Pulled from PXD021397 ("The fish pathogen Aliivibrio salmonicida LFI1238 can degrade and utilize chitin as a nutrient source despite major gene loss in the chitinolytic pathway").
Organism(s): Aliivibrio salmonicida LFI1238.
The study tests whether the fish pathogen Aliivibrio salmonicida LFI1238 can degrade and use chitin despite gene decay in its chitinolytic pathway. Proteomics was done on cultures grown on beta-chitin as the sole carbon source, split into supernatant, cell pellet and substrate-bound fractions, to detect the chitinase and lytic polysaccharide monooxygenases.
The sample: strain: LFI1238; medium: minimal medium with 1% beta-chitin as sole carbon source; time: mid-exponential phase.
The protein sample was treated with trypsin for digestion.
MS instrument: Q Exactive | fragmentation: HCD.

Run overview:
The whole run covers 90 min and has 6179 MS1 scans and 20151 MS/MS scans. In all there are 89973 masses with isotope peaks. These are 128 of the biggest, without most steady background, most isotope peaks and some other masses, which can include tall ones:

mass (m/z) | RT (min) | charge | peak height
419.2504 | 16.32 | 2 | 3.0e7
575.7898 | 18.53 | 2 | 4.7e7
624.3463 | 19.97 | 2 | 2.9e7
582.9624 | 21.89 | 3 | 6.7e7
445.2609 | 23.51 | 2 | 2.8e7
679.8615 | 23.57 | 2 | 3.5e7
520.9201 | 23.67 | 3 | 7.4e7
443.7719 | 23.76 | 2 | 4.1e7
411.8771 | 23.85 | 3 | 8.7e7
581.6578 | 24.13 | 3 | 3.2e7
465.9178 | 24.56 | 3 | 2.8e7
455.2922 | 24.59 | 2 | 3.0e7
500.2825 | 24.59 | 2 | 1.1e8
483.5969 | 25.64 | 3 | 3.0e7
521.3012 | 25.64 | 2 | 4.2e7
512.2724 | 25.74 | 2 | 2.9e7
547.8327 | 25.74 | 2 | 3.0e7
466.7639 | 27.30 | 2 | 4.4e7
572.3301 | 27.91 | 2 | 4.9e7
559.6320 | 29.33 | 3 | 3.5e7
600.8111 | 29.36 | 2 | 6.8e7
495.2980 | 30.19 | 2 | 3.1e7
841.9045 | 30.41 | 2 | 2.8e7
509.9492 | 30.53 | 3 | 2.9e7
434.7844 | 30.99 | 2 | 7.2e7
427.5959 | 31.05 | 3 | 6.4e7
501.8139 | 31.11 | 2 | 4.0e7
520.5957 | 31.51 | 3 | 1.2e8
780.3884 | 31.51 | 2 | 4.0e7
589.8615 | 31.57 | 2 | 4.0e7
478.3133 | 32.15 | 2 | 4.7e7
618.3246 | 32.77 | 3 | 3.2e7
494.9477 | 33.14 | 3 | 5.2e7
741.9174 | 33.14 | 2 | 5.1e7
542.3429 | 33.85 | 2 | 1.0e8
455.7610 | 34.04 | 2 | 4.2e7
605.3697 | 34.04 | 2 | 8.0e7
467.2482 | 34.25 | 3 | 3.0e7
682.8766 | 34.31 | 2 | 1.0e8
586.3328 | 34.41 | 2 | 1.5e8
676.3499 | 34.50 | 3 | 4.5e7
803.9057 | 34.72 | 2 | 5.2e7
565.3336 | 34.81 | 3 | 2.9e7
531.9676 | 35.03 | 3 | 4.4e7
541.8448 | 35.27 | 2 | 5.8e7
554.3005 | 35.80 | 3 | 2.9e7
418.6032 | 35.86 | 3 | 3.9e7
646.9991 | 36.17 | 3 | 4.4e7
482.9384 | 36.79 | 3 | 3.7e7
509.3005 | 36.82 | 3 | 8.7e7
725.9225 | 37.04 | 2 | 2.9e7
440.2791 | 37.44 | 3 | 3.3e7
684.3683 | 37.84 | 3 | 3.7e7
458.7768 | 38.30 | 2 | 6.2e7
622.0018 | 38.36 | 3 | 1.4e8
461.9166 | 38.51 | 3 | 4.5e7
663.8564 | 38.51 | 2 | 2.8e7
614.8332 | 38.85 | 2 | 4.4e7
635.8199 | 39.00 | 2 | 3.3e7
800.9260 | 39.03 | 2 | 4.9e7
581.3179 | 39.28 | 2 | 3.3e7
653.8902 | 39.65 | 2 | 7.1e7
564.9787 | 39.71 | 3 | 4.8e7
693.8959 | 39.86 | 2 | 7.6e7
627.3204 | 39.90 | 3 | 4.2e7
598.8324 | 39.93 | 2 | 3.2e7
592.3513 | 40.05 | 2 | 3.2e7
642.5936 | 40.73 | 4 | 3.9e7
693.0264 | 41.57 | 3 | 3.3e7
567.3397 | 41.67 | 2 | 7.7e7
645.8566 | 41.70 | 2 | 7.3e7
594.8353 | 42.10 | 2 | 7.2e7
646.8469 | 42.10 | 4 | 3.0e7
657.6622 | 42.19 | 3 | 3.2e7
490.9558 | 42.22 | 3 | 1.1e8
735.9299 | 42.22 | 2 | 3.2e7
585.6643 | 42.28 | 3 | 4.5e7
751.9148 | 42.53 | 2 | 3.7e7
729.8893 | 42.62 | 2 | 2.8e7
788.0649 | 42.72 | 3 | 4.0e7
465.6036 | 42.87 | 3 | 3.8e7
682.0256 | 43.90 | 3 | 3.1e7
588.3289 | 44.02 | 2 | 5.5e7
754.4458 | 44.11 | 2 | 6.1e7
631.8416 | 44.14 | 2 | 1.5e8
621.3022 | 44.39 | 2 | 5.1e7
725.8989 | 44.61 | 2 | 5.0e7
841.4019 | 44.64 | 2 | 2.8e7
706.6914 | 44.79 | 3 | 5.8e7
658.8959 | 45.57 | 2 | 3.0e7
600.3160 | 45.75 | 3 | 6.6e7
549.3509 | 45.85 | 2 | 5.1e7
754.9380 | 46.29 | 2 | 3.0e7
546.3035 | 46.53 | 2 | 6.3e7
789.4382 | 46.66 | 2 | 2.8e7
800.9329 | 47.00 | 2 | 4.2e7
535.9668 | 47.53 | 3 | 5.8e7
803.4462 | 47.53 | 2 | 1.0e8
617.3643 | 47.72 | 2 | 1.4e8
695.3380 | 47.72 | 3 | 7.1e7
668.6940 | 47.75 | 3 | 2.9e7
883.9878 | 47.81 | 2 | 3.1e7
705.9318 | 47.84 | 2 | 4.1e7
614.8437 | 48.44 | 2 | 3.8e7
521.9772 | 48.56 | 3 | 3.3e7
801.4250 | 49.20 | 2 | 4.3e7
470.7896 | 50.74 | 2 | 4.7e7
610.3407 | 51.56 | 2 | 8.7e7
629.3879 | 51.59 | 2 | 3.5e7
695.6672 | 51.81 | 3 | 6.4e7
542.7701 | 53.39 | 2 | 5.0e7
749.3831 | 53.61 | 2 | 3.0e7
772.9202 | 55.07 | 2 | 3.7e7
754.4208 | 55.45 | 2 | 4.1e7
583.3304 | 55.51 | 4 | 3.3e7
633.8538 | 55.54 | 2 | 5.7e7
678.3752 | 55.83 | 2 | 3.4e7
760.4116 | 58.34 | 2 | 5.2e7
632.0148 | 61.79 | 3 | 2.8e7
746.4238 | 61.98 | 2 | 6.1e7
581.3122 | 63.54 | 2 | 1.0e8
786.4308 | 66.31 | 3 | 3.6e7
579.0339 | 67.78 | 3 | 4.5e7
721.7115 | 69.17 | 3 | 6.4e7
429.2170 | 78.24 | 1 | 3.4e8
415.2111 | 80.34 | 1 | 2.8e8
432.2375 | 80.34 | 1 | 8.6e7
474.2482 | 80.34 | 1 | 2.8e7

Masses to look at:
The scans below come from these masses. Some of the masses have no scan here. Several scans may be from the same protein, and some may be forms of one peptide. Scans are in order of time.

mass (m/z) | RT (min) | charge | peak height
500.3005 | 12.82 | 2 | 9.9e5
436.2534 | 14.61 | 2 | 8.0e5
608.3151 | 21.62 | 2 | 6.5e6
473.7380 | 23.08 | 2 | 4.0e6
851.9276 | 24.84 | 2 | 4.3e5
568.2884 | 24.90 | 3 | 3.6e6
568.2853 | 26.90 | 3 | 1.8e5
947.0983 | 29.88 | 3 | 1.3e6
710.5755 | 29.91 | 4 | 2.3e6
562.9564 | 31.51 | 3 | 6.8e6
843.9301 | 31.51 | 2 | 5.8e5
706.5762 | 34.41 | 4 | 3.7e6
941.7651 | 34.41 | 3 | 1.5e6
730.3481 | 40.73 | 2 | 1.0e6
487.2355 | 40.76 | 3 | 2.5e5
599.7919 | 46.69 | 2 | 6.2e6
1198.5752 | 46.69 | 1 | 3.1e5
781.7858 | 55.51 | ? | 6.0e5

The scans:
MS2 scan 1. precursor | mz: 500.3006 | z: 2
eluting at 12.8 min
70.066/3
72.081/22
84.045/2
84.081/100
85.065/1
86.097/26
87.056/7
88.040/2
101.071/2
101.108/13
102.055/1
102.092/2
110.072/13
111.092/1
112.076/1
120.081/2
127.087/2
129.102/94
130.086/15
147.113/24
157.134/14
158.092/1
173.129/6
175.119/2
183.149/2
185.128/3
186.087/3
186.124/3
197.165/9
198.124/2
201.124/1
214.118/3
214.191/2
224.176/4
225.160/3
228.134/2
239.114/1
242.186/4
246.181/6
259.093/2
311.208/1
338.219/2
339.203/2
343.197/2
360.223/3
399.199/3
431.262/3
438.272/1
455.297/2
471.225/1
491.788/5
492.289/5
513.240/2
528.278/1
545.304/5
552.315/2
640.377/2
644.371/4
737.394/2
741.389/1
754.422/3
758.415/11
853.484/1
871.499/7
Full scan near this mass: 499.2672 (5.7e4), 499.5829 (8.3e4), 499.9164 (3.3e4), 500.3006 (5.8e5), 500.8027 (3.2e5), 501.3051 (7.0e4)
Identified fragments:
y1+	147.113
y2+	246.181
y3+	360.223
y4+	431.262
y5+	545.304
y6+	644.371
y7+	758.415
y8+	871.499
b2+	242.186
b4+	455.297
b6+	640.377
b7+	754.422
b8+	853.484
y1-H2O+	129.102
y1-NH3+	130.086
y3-NH3+	343.197
y5-NH3+	528.278
y7-NH3+	741.389
b2-H2O+	224.176
b2-NH3+	225.160
b3-H2O+	338.219
b3-NH3+	339.203
b4-NH3+	438.272
b5-NH3+	552.315
b7-NH3+	737.394
a1+	101.108
a2+	214.191
precursor-NH3++	491.788
internal NVNA	399.199
immonium V	72.081
immonium K-NH3	84.081
immonium L/I	86.097
immonium N	87.056
precursor-NH3++ M+1	492.289
Putative IDs:
1. KLNVNANVK (99%)
Protein: TonB-dependent iron-siderophore receptor (VSAL_I0137, B6EP95)

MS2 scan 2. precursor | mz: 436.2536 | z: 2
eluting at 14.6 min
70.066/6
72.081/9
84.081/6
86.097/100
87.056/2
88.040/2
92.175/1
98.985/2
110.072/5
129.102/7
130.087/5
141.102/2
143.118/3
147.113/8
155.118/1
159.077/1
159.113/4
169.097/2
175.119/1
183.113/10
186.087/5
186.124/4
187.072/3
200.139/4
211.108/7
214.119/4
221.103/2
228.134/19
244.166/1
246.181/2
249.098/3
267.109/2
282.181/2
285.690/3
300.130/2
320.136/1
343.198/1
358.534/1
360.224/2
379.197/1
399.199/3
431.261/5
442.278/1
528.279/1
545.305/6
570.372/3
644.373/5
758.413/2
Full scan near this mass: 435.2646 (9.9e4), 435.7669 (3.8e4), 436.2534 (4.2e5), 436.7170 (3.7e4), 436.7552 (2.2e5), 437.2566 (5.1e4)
Relative to scan 1, this peptide measures about 128.09 Da lighter. The peaks in common include that scan's y1+, y2+, y3+, y4+, y5+, y6+ and y7+.
Identified fragments:
y1+	147.113
y2+	246.181
y3+	360.224
y4+	431.261
y5+	545.305
y6+	644.373
y7+	758.413
b2+	228.134
y1-H2O+	129.102
y1-NH3+	130.087
y3-NH3+	343.198
y5-NH3+	528.279
b2-NH3+	211.108
a2+	200.139
internal NA	186.087
internal NV-CO	186.124
internal NV	214.119
internal NAN	300.130
internal NVNA	399.199
immonium V	72.081
immonium K-NH3	84.081
immonium L/I	86.097
immonium N	87.056
Putative IDs:
1. LNVNANVK (99%)
Protein: TonB-dependent iron-siderophore receptor (VSAL_I0137, B6EP95)

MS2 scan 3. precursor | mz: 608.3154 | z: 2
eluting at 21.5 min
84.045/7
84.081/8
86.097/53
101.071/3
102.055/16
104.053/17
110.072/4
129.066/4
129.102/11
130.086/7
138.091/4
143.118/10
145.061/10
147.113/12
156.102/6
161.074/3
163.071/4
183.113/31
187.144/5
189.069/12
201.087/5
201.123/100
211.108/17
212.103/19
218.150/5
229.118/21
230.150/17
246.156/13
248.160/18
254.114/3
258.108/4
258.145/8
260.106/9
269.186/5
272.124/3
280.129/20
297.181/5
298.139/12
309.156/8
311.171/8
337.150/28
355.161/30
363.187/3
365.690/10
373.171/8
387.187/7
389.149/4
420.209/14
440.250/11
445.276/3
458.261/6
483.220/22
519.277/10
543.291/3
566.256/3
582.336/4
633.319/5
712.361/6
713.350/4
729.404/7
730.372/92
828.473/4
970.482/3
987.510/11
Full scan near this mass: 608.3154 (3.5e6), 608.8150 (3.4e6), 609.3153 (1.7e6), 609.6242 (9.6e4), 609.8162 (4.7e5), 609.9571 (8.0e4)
Identified fragments:
y1+	147.113
y2+	248.160
y3+	363.187
y4+	420.209
y5+	519.277
y6+	633.319
y7+	730.372
y7++	365.690
y10+	987.510
b2+	229.118
b4+	373.171
y1-H2O+	129.102
y1-NH3+	130.086
y2-H2O+	230.150
y7-H2O+	712.361
y7-NH3+	713.350
y10-NH3+	970.482
b2-H2O+	211.108
b3-H2O+	298.139
b4-H2O+	355.161
a1+	102.055
a2+	201.123
internal SG	145.061
internal PN	212.103
internal SGI	258.145
internal VGD	272.124
internal PNV	311.171
internal PNVGD	483.220
immonium E-H2O	84.045
immonium K-NH3	84.081
immonium L/I	86.097
Putative IDs:
1. EVSGIPNVGDTK (99%)
Protein: TonB-dependent iron-siderophore receptor (VSAL_I0137, B6EP95)
Looks chimeric with: MGAEVFHNLAK (2+, m/z 608.81): b2+ 189.069, y2+ 218.150, b3+ 260.106, b4+ 389.149, y4+ 445.276, y5+ 582.336, y6+ 729.404, y7+ 828.473

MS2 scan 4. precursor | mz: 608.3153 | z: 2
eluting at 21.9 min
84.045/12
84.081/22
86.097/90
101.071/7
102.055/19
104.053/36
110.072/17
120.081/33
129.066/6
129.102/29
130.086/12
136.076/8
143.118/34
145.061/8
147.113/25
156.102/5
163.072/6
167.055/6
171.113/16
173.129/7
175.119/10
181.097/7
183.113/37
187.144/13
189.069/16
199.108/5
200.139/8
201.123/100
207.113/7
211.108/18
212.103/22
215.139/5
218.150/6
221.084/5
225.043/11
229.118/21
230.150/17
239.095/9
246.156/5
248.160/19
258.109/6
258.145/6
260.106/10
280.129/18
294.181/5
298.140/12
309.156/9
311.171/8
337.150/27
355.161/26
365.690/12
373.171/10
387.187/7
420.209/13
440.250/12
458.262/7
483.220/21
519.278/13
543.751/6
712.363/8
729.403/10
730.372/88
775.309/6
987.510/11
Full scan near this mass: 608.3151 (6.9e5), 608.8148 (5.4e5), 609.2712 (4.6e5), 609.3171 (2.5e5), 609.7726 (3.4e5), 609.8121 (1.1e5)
Same precursor as scan 3 and at about the same time. The peaks in common include that scan's b4+, y1+, y2+, y4+, y5+, y7+, y7++ and y10+.
Identified fragments:
y1+	147.113
y2+	248.160
y4+	420.209
y5+	519.278
y7+	730.372
y7++	365.690
y10+	987.510
b2+	229.118
b4+	373.171
y1-H2O+	129.102
y1-NH3+	130.086
y2-H2O+	230.150
y7-H2O+	712.363
b2-H2O+	211.108
b3-H2O+	298.140
b4-H2O+	355.161
a1+	102.055
a2+	201.123
internal GI-CO	143.118
internal SG	145.061
internal GI	171.113
internal PN	212.103
internal SGI	258.145
internal PNV	311.171
internal PNVGD	483.220
immonium E-H2O	84.045
immonium K-NH3	84.081
immonium L/I	86.097
Putative IDs:
1. EVSGIPNVGDTK (99%)
Protein: TonB-dependent iron-siderophore receptor (VSAL_I0137, B6EP95)

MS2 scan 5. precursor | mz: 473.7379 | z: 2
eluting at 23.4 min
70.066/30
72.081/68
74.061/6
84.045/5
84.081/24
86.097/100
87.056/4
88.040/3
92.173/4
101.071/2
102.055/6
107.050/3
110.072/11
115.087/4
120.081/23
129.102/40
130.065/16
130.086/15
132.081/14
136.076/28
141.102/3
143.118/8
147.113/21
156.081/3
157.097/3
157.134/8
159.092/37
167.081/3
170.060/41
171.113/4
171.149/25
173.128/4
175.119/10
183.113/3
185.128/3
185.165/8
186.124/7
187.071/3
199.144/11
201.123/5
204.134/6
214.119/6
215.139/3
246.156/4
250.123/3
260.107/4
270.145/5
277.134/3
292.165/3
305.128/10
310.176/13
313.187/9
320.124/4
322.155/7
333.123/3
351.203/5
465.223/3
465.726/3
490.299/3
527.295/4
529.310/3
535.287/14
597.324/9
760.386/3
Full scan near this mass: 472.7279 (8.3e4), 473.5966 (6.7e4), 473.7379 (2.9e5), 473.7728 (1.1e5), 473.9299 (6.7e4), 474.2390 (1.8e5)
Identified fragments:
y1+	147.113
y2+	310.176
y5+	597.324
y6+	760.386
y1-H2O+	129.102
y1-NH3+	130.086
y2-H2O+	292.165
a2+	322.155
precursor-NH3++	465.223
immonium K-NH3	84.081
immonium L/I	86.097
immonium Y	136.076
immonium W	159.092
precursor-NH3++ M+1	465.726
Putative IDs:
1. WYSSIYK (98%)
Protein: TonB-dependent iron-siderophore receptor (VSAL_I0137, B6EP95)

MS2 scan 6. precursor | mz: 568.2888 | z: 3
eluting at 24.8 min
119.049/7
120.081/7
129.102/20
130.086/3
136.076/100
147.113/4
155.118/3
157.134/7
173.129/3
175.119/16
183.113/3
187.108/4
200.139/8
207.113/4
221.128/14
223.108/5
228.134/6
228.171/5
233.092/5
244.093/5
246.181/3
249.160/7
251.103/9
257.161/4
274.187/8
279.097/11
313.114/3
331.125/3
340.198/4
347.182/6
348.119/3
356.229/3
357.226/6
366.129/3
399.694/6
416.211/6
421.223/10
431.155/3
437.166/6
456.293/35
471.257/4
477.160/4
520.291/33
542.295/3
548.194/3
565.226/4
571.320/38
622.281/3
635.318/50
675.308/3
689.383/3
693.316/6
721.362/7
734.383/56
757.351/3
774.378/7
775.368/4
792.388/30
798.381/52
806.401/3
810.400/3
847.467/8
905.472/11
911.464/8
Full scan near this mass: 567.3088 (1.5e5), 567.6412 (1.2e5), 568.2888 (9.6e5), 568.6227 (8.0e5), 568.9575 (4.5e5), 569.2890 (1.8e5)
Identified fragments:
y1+	175.119
y2+	274.187
y3+	421.223
y4+	520.291
y5+	635.318
y6+	798.381
y6++	399.694
y7+	911.464
b2+	228.171
b3+	356.229
b4+	471.257
b7+	792.388
b8+	905.472
y2-NH3+	257.161
y3-CH4SO+	357.226
y4-CH4SO+	456.293
y5-CH4SO+	571.320
y6-CH4SO+	734.383
y7-CH4SO+	847.467
b7-H2O+	774.378
b7-NH3+	775.368
internal SY-CO	223.108
internal SY-H2O	233.092
internal QD	244.093
internal SY	251.103
internal YD	279.097
internal QDS-H2O	313.114
internal QDS	331.125
internal DSY-H2O	348.119
internal DSY	366.129
internal DSYA	437.166
immonium Y	136.076
Putative IDs:
1. VKQDSYAIYDVM[+15.9949]VR (99%)
Protein: TonB-dependent iron-siderophore receptor (VSAL_I0137, B6EP95)

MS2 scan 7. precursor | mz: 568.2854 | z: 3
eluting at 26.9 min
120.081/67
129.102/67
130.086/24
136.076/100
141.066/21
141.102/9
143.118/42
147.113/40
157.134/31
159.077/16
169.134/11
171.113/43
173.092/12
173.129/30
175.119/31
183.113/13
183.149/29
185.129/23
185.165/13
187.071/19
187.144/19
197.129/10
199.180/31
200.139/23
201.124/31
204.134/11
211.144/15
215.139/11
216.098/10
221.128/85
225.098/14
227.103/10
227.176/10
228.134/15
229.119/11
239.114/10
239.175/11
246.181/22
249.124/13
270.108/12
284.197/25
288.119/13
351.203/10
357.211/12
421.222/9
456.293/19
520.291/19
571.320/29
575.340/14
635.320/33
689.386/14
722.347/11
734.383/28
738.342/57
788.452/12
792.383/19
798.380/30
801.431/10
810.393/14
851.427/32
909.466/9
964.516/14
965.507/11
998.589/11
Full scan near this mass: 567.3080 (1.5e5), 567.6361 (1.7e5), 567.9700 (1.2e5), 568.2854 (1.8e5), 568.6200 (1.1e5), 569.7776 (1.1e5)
Same precursor as scan 6, but 2 min later. The peaks in common include that scan's b7+, y1+, y3+, y4+, y5+ and y6+.
Identified fragments:
y1+	175.119
y3+	421.222
y4+	520.291
y5+	635.320
y6+	798.380
y12++	738.342
b7+	792.383
y4-CH4SO+	456.293
y5-CH4SO+	571.320
y6-CH4SO+	734.383
b2-NH3+	211.144
immonium Y	136.076
Putative IDs:
1. VKQDSYAIYDVM[+15.9949]VR (99%)
Protein: TonB-dependent iron-siderophore receptor (VSAL_I0137, B6EP95)

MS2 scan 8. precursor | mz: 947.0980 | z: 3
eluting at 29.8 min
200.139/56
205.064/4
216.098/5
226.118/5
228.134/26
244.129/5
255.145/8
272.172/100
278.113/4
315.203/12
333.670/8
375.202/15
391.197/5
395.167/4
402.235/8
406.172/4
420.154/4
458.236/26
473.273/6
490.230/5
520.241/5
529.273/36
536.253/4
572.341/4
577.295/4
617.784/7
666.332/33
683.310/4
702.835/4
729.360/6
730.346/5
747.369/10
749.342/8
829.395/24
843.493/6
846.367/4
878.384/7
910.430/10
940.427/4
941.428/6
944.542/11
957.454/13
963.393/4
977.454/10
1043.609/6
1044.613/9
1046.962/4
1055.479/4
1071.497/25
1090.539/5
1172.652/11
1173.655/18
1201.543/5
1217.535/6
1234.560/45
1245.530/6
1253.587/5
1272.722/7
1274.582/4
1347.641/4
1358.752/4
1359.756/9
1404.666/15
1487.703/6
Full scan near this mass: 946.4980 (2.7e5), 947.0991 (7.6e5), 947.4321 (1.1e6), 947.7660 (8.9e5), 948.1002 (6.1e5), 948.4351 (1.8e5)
Identified fragments:
y2+	272.172
y4+	458.236
y5+	529.273
y6+	666.332
y6++	333.670
y7+	829.395
y8+	957.454
y9+	1071.497
y9++	536.253
y10+	1234.560
y10++	617.784
y11+	1347.641
y12+	1404.666
y12++	702.835
y17++	1046.962
b2+	228.134
b3+	375.202
b4+	490.230
b6+	747.369
b7+	910.430
y2-NH3+	255.145
y8-NH3+	940.427
y10-NH3+	1217.535
y13-CH4SO+	1487.703
b6-H2O+	729.360
b6-NH3+	730.346
b8-H2O+	1055.479
a2+	200.139
precursor-NH3+++	941.428
internal M[+15.9949]G	205.064
internal SQ	216.098
internal DK	244.129
internal YN	278.113
internal FDK	391.197
internal HAGE	395.167
internal YNQ	406.172
internal SQM[+15.9949]G	420.154
internal FDKE	520.241
Putative IDs:
1. NLFDKEYYSQM[+15.9949]GIYNQYHAGEPR (99%)
Protein: TonB-dependent iron-siderophore receptor (VSAL_I0137, B6EP95)

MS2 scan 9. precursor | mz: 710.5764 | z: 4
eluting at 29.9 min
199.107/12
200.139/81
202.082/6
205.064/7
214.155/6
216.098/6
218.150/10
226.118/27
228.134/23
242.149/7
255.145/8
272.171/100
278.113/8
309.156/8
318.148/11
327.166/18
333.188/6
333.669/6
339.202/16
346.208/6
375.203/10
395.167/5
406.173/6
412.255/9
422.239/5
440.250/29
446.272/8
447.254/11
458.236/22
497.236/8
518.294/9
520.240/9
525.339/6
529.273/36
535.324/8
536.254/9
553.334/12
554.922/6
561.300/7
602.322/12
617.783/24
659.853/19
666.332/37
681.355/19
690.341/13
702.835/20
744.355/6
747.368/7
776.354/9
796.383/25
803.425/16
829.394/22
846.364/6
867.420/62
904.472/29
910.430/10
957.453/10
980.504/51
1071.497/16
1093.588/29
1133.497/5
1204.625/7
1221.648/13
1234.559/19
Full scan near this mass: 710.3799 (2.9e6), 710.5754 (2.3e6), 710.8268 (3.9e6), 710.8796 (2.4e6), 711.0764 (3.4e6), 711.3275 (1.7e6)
The same neutral mass as scan 8, at another charge and at about the same time. Shared peaks include that scan's y6++, y7+, y8+, y9+, y9++, y10+, y10++ and y12++.
Identified fragments:
y2+	272.171
y4+	458.236
y5+	529.273
y6+	666.332
y6++	333.669
y7+	829.394
y8+	957.453
y9+	1071.497
y9++	536.254
y10+	1234.559
y10++	617.783
y12++	702.835
y13++	776.354
b2+	228.134
b3+	375.203
b6+	747.368
b7+	910.430
y2-NH3+	255.145
y13-CH4SO++	744.355
a2+	200.139
internal M[+15.9949]G	205.064
internal SQ	216.098
internal YN	278.113
internal M[+15.9949]GI	318.148
internal HAGE	395.167
internal YNQ	406.173
internal FDKE	520.240
Putative IDs:
1. NLFDKEYYSQM[+15.9949]GIYNQYHAGEPR (99%)
Protein: TonB-dependent iron-siderophore receptor (VSAL_I0137, B6EP95)
Looks chimeric with: TPQLLADYATQAK (2+, m/z 710.38): b2+ 199.107, y2+ 218.150, b3+ 327.166, y3+ 346.208, b4+ 440.250, y4+ 447.254, y5+ 518.294, b5+ 553.334, y6+ 681.355, y7+ 796.383, y8+ 867.420, y9+ 980.504, y10+ 1093.588, y11+ 1221.648

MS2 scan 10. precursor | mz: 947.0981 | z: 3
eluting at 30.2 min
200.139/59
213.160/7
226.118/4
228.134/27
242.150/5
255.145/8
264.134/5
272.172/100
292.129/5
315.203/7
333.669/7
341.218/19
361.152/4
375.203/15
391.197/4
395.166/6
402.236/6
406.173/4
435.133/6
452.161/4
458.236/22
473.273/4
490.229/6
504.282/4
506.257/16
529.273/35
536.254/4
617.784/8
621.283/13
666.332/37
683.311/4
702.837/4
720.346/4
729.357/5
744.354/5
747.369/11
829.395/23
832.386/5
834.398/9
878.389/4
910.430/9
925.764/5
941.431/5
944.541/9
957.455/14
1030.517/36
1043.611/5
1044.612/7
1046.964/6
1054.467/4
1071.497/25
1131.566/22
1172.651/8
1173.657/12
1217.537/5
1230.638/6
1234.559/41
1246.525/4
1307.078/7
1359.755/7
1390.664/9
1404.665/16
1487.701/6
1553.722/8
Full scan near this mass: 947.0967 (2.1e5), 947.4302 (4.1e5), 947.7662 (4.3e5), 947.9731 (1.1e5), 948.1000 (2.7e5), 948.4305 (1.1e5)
The same precursor as scan 8 and at about the same time. The peaks in common include that scan's y8+, y9+, y9++, y10+, y10++, y12+, y12++ and y17++.
Identified fragments:
y2+	272.172
y4+	458.236
y5+	529.273
y6+	666.332
y6++	333.669
y7+	829.395
y8+	957.455
y9+	1071.497
y9++	536.254
y10+	1234.559
y10++	617.784
y12+	1404.665
y12++	702.837
y17++	1046.964
b2+	228.134
b3+	375.203
b4+	490.229
b6+	747.369
b7+	910.430
y2-NH3+	255.145
y9-NH3+	1054.467
y10-NH3+	1217.537
y13-CH4SO+	1487.701
b6-H2O+	729.357
a2+	200.139
precursor-CH4SO+++	925.764
precursor-NH3+++	941.431
internal QY-CO	264.134
internal QY	292.129
internal FDK	391.197
internal HAGE	395.166
internal YNQ	406.173
internal LFDK	504.282
Putative IDs:
1. NLFDKEYYSQM[+15.9949]GIYNQYHAGEPR (99%)
Protein: TonB-dependent iron-siderophore receptor (VSAL_I0137, B6EP95)

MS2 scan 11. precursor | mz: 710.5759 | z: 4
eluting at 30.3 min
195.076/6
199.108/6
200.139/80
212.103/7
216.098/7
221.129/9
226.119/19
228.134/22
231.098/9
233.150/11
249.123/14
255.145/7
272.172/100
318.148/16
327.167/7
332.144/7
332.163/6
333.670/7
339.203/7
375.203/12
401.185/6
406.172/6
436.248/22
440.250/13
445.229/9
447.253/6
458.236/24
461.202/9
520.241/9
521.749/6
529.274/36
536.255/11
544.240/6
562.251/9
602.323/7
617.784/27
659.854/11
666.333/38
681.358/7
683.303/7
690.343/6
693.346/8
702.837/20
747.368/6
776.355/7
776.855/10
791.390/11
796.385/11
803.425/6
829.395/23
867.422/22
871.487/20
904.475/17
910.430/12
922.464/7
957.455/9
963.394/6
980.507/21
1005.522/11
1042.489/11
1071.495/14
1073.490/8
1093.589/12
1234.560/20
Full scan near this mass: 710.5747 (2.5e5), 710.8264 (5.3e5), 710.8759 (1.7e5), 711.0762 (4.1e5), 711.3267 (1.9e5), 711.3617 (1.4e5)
Same precursor as scan 9 and at about the same time. The peaks in common include that scan's y7+, y8+, y9+, y9++, y10+, y10++, y12++ and y13++.
Identified fragments:
y2+	272.172
y4+	458.236
y5+	529.274
y6+	666.333
y6++	333.670
y7+	829.395
y8+	957.455
y9+	1071.495
y9++	536.255
y10+	1234.560
y10++	617.784
y12++	702.837
y13++	776.355
b2+	228.134
b3+	375.203
b6+	747.368
b7+	910.430
b8+	1073.490
y2-NH3+	255.145
a2+	200.139
internal SQ	216.098
internal M[+15.9949]GI	318.148
internal YNQ	406.172
internal FDKE	520.241
y13++ M+1	776.855
Putative IDs:
1. NLFDKEYYSQM[+15.9949]GIYNQYHAGEPR (99%)
Protein: TonB-dependent iron-siderophore receptor (VSAL_I0137, B6EP95)
Looks chimeric with: TPQLLADYATQAK (2+, m/z 710.38): b2+ 199.108, b3+ 327.167, b4+ 440.250, y4+ 447.253, y6+ 681.358, y7+ 796.385, y8+ 867.422, y9+ 980.507, y10+ 1093.589

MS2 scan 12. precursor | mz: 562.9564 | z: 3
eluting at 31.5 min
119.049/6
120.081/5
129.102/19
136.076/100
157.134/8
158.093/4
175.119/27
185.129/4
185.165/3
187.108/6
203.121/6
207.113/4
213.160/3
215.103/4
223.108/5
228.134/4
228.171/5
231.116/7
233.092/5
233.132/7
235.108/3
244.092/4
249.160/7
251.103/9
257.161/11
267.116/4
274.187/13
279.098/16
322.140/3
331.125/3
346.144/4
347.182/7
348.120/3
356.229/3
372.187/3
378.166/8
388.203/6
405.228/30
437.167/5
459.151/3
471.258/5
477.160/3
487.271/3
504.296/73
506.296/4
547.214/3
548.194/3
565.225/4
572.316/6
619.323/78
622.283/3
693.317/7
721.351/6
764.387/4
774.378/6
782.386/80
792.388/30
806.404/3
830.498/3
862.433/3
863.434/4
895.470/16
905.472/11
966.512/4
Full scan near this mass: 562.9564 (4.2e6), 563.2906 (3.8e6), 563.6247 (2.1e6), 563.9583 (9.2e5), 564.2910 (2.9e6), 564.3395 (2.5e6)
Against scan 7, this peptide measures about 15.99 Da lighter. Shared peaks include that scan's b7+ and y1+. Moved by the same mass: scan 7's y3+ to 405.228, y4+ to 504.296, y5+ to 619.323, y6+ to 782.386.
Identified fragments:
y1+	175.119
y2+	274.187
y3+	405.228
y4+	504.296
y5+	619.323
y6+	782.386
y7+	895.470
y8+	966.512
b2+	228.171
b3+	356.229
b4+	471.258
b6+	721.351
b7+	792.388
b8+	905.472
y1-NH3+	158.093
y2-NH3+	257.161
y3-NH3+	388.203
y4-NH3+	487.271
b7-H2O+	774.378
internal AI-CO	157.134
internal AI	185.129
internal DV-CO	187.108
internal VM-CO	203.121
internal YA-CO	207.113
internal DV	215.103
internal SY-CO	223.108
internal VM	231.116
internal SY-H2O	233.092
internal YA	235.108
internal QD	244.092
internal SY	251.103
internal YD	279.098
internal SYA	322.140
internal QDS	331.125
internal DVM	346.144
internal KQD	372.187
internal YDV	378.166
internal DSYA	437.167
immonium Y	136.076
Putative IDs:
1. VKQDSYAIYDVMVR (98%)
Protein: TonB-dependent iron-siderophore receptor (VSAL_I0137, B6EP95)

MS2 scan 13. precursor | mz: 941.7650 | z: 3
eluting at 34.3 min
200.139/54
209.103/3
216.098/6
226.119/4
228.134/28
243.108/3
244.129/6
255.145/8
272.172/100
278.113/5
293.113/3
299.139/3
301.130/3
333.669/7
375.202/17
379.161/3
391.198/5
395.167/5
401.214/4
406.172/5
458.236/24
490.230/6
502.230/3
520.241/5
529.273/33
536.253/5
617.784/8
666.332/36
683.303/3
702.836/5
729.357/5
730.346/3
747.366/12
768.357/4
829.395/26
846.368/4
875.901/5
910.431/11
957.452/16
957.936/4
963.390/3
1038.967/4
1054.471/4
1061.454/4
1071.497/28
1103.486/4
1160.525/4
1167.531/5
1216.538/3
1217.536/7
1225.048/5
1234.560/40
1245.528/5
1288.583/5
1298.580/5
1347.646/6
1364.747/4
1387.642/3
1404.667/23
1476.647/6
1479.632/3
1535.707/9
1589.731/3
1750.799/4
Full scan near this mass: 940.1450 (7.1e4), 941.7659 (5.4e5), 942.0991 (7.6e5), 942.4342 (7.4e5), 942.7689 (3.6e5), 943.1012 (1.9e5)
Compared with scan 8, this peptide measures about 16.00 Da lighter. Shared peaks include that scan's y8+, y9+, y9++, y10+, y10++, y11+, y12+ and y12++. Moved by the same mass, divided by the ion's charge: that scan's y17++ to 1038.967.
Identified fragments:
y2+	272.172
y3+	401.214
y4+	458.236
y5+	529.273
y6+	666.332
y6++	333.669
y7+	829.395
y8+	957.452
y9+	1071.497
y9++	536.253
y10+	1234.560
y10++	617.784
y11+	1347.646
y12+	1404.667
y12++	702.836
y13+	1535.707
y13++	768.357
y15+	1750.799
y15++	875.901
y17++	1038.967
y18++	1103.486
y19++	1167.531
y20++	1225.048
y21++	1298.580
b2+	228.134
b3+	375.202
b4+	490.230
b6+	747.366
b7+	910.431
b9+	1160.525
b10+	1288.583
b12+	1476.647
b13+	1589.731
y2-NH3+	255.145
y9-NH3+	1054.471
y10-NH3+	1217.536
y12-NH3+	1387.642
b6-H2O+	729.357
b6-NH3+	730.346
a2+	200.139
internal HA	209.103
internal SQ	216.098
internal NQ	243.108
internal DK	244.129
internal YN	278.113
internal EY	293.113
internal YH	301.130
internal YSQ	379.161
internal FDK	391.198
internal HAGE	395.167
internal YNQ	406.172
internal FDKE	520.241
Putative IDs:
1. NLFDKEYYSQMGIYNQYHAGEPR (99%)
Protein: TonB-dependent iron-siderophore receptor (VSAL_I0137, B6EP95)

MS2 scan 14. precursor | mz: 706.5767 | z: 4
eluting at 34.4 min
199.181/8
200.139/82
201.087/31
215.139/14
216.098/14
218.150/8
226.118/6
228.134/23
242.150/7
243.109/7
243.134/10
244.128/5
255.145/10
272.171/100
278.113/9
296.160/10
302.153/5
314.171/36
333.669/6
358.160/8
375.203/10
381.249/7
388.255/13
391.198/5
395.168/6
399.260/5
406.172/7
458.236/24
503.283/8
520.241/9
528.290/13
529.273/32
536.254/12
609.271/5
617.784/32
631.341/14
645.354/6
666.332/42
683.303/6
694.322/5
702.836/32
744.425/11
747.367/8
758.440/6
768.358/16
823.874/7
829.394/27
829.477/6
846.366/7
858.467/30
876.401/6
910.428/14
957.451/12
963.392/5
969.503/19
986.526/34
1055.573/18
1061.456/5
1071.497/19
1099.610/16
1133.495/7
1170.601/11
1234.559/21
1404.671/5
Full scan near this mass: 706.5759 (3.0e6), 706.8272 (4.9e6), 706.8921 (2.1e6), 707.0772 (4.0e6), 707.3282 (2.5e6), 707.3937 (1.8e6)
Same neutral mass as scan 13, at another charge and at about the same time. Recurring here: scan 13's y8+, y9+, y9++, y10+, y10++, y12+, y12++ and y13++.
Identified fragments:
y2+	272.171
y4+	458.236
y5+	529.273
y6+	666.332
y6++	333.669
y7+	829.394
y8+	957.451
y9+	1071.497
y9++	536.254
y10+	1234.559
y10++	617.784
y12+	1404.671
y12++	702.836
y13++	768.358
b2+	228.134
b3+	375.203
b6+	747.367
b7+	910.428
y2-NH3+	255.145
y10-NH3++	609.271
y12-NH3++	694.322
y14-NH3++	823.874
a2+	200.139
internal SQ	216.098
internal NQ	243.109
internal DK	244.128
internal YN	278.113
internal MGI	302.153
internal FDK	391.198
internal HAGE	395.168
internal YNQ	406.172
internal FDKE	520.241
Putative IDs:
1. NLFDKEYYSQMGIYNQYHAGEPR (99%)
Protein: TonB-dependent iron-siderophore receptor (VSAL_I0137, B6EP95)
Looks chimeric with: EALIQNIQDGIAK (2+, m/z 706.89): b2+ 201.087, y2+ 218.150, b3+ 314.171, y4+ 388.255, y5+ 503.283, y6+ 631.341, y7+ 744.425, y8+ 858.467, y9+ 986.526, y10+ 1099.610

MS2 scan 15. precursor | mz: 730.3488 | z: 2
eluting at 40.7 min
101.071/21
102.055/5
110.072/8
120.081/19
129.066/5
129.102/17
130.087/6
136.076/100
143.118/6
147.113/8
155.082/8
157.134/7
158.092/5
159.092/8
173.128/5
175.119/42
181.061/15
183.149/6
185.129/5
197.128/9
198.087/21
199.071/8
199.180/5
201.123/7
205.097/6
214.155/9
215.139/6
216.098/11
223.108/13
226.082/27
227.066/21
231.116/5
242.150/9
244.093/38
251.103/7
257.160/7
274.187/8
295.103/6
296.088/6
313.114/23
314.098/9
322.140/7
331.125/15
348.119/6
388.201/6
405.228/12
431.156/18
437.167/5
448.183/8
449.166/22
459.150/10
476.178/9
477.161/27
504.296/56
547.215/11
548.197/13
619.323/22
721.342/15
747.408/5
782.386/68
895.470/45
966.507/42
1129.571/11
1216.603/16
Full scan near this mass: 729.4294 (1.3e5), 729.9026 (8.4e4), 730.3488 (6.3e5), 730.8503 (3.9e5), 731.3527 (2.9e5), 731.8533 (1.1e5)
Relative to scan 12, this peptide measures about 227.16 Da lighter. Recurring here: that scan's y1+, y2+, y3+, y4+, y5+, y6+, y7+ and y8+. Shifted by that mass: that scan's b4+ to 244.093 (b2+ here).
Identified fragments:
y1+	175.119
y2+	274.187
y3+	405.228
y4+	504.296
y5+	619.323
y6+	782.386
y7+	895.470
y8+	966.507
y9+	1129.571
y10+	1216.603
b2+	244.093
b3+	331.125
y1-NH3+	158.092
y2-NH3+	257.160
y3-NH3+	388.201
b2-H2O+	226.082
b2-NH3+	227.066
b3-H2O+	313.114
b3-NH3+	314.098
b4-H2O+	476.178
b4-NH3+	477.161
b5-H2O+	547.215
b5-NH3+	548.197
a1+	101.071
a2+	216.098
precursor-H2O++	721.342
internal AI-CO	157.134
internal AI	185.129
internal SY-CO	223.108
internal VM	231.116
internal SY	251.103
internal SYA	322.140
internal DSYA	437.167
immonium Y	136.076
Putative IDs:
1. QDSYAIYDVMVR (99%)
Protein: TonB-dependent iron-siderophore receptor (VSAL_I0137, B6EP95)

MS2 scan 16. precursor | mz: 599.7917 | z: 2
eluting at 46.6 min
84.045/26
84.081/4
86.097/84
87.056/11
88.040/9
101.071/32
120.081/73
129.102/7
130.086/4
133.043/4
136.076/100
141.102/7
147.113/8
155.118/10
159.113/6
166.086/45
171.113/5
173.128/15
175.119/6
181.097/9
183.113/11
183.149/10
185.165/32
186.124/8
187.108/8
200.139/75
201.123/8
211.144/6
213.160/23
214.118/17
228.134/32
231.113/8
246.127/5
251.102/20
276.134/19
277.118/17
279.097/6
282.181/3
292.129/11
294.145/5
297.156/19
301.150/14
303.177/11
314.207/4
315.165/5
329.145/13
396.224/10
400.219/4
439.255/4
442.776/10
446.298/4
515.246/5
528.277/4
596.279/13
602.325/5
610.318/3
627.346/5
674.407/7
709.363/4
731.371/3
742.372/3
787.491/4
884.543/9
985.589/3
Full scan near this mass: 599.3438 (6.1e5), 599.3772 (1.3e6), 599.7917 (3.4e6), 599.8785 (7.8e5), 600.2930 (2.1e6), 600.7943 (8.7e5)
Identified fragments:
y1+	166.086
y2+	294.145
b2+	228.134
b3+	315.165
b5+	528.277
b6+	627.346
b7+	742.372
y2-H2O+	276.134
y2-NH3+	277.118
b3-H2O+	297.156
b4-H2O+	396.224
b6-NH3+	610.318
a1+	87.056
a2+	200.139
internal SV-CO	159.113
internal IS-CO	173.128
internal IS-H2O	183.113
internal VN-CO	186.124
internal SV	187.108
internal IS	201.123
internal VN	214.118
internal DY-CO	251.102
internal DY	279.097
internal YQ	292.129
internal SVN	301.150
internal NVD	329.145
internal SVNV	400.219
immonium Q-NH3	84.045
immonium L/I	86.097
immonium D	88.040
immonium Q	101.071
immonium F	120.081
immonium Y	136.076
Putative IDs:
1. NISVNVDYQF (99%)
Protein: TonB-dependent iron-siderophore receptor (VSAL_I0137, B6EP95)

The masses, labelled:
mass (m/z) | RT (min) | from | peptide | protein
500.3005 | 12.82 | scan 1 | KLNVNANVK | TonB-dependent iron-siderophore receptor (B6EP95)
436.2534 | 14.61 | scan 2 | LNVNANVK | TonB-dependent iron-siderophore receptor (B6EP95)
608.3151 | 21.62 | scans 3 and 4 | EVSGIPNVGDTK | TonB-dependent iron-siderophore receptor (B6EP95)
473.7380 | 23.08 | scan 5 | WYSSIYK | TonB-dependent iron-siderophore receptor (B6EP95)
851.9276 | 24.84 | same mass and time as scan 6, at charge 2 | VKQDSYAIYDVM[+15.9949]VR | TonB-dependent iron-siderophore receptor (B6EP95)
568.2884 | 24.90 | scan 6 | VKQDSYAIYDVM[+15.9949]VR | TonB-dependent iron-siderophore receptor (B6EP95)
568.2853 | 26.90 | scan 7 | VKQDSYAIYDVM[+15.9949]VR | TonB-dependent iron-siderophore receptor (B6EP95)
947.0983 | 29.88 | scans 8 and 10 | NLFDKEYYSQM[+15.9949]GIYNQYHAGEPR | TonB-dependent iron-siderophore receptor (B6EP95)
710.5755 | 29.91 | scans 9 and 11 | NLFDKEYYSQM[+15.9949]GIYNQYHAGEPR | TonB-dependent iron-siderophore receptor (B6EP95)
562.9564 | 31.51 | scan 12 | VKQDSYAIYDVMVR | TonB-dependent iron-siderophore receptor (B6EP95)
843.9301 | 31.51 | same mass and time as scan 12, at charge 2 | VKQDSYAIYDVMVR | TonB-dependent iron-siderophore receptor (B6EP95)
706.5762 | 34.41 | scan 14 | NLFDKEYYSQMGIYNQYHAGEPR | TonB-dependent iron-siderophore receptor (B6EP95)
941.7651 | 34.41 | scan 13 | NLFDKEYYSQMGIYNQYHAGEPR | TonB-dependent iron-siderophore receptor (B6EP95)
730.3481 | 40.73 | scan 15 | QDSYAIYDVMVR | TonB-dependent iron-siderophore receptor (B6EP95)
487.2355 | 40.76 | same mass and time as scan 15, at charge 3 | QDSYAIYDVMVR | TonB-dependent iron-siderophore receptor (B6EP95)
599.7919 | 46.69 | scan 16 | NISVNVDYQF | TonB-dependent iron-siderophore receptor (B6EP95)
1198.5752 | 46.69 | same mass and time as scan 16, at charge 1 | NISVNVDYQF | TonB-dependent iron-siderophore receptor (B6EP95)
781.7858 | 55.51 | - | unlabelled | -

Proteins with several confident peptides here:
- Scans 1, 2, 3, 4, 5, 6, 7, 8, 9, 10, 11, 12, 13, 14, 15 and 16: 8 peptides of TonB-dependent iron-siderophore receptor (VSAL_I0137, B6EP95). These scans cover residues 642-674 and 680-721 of its 721 residues.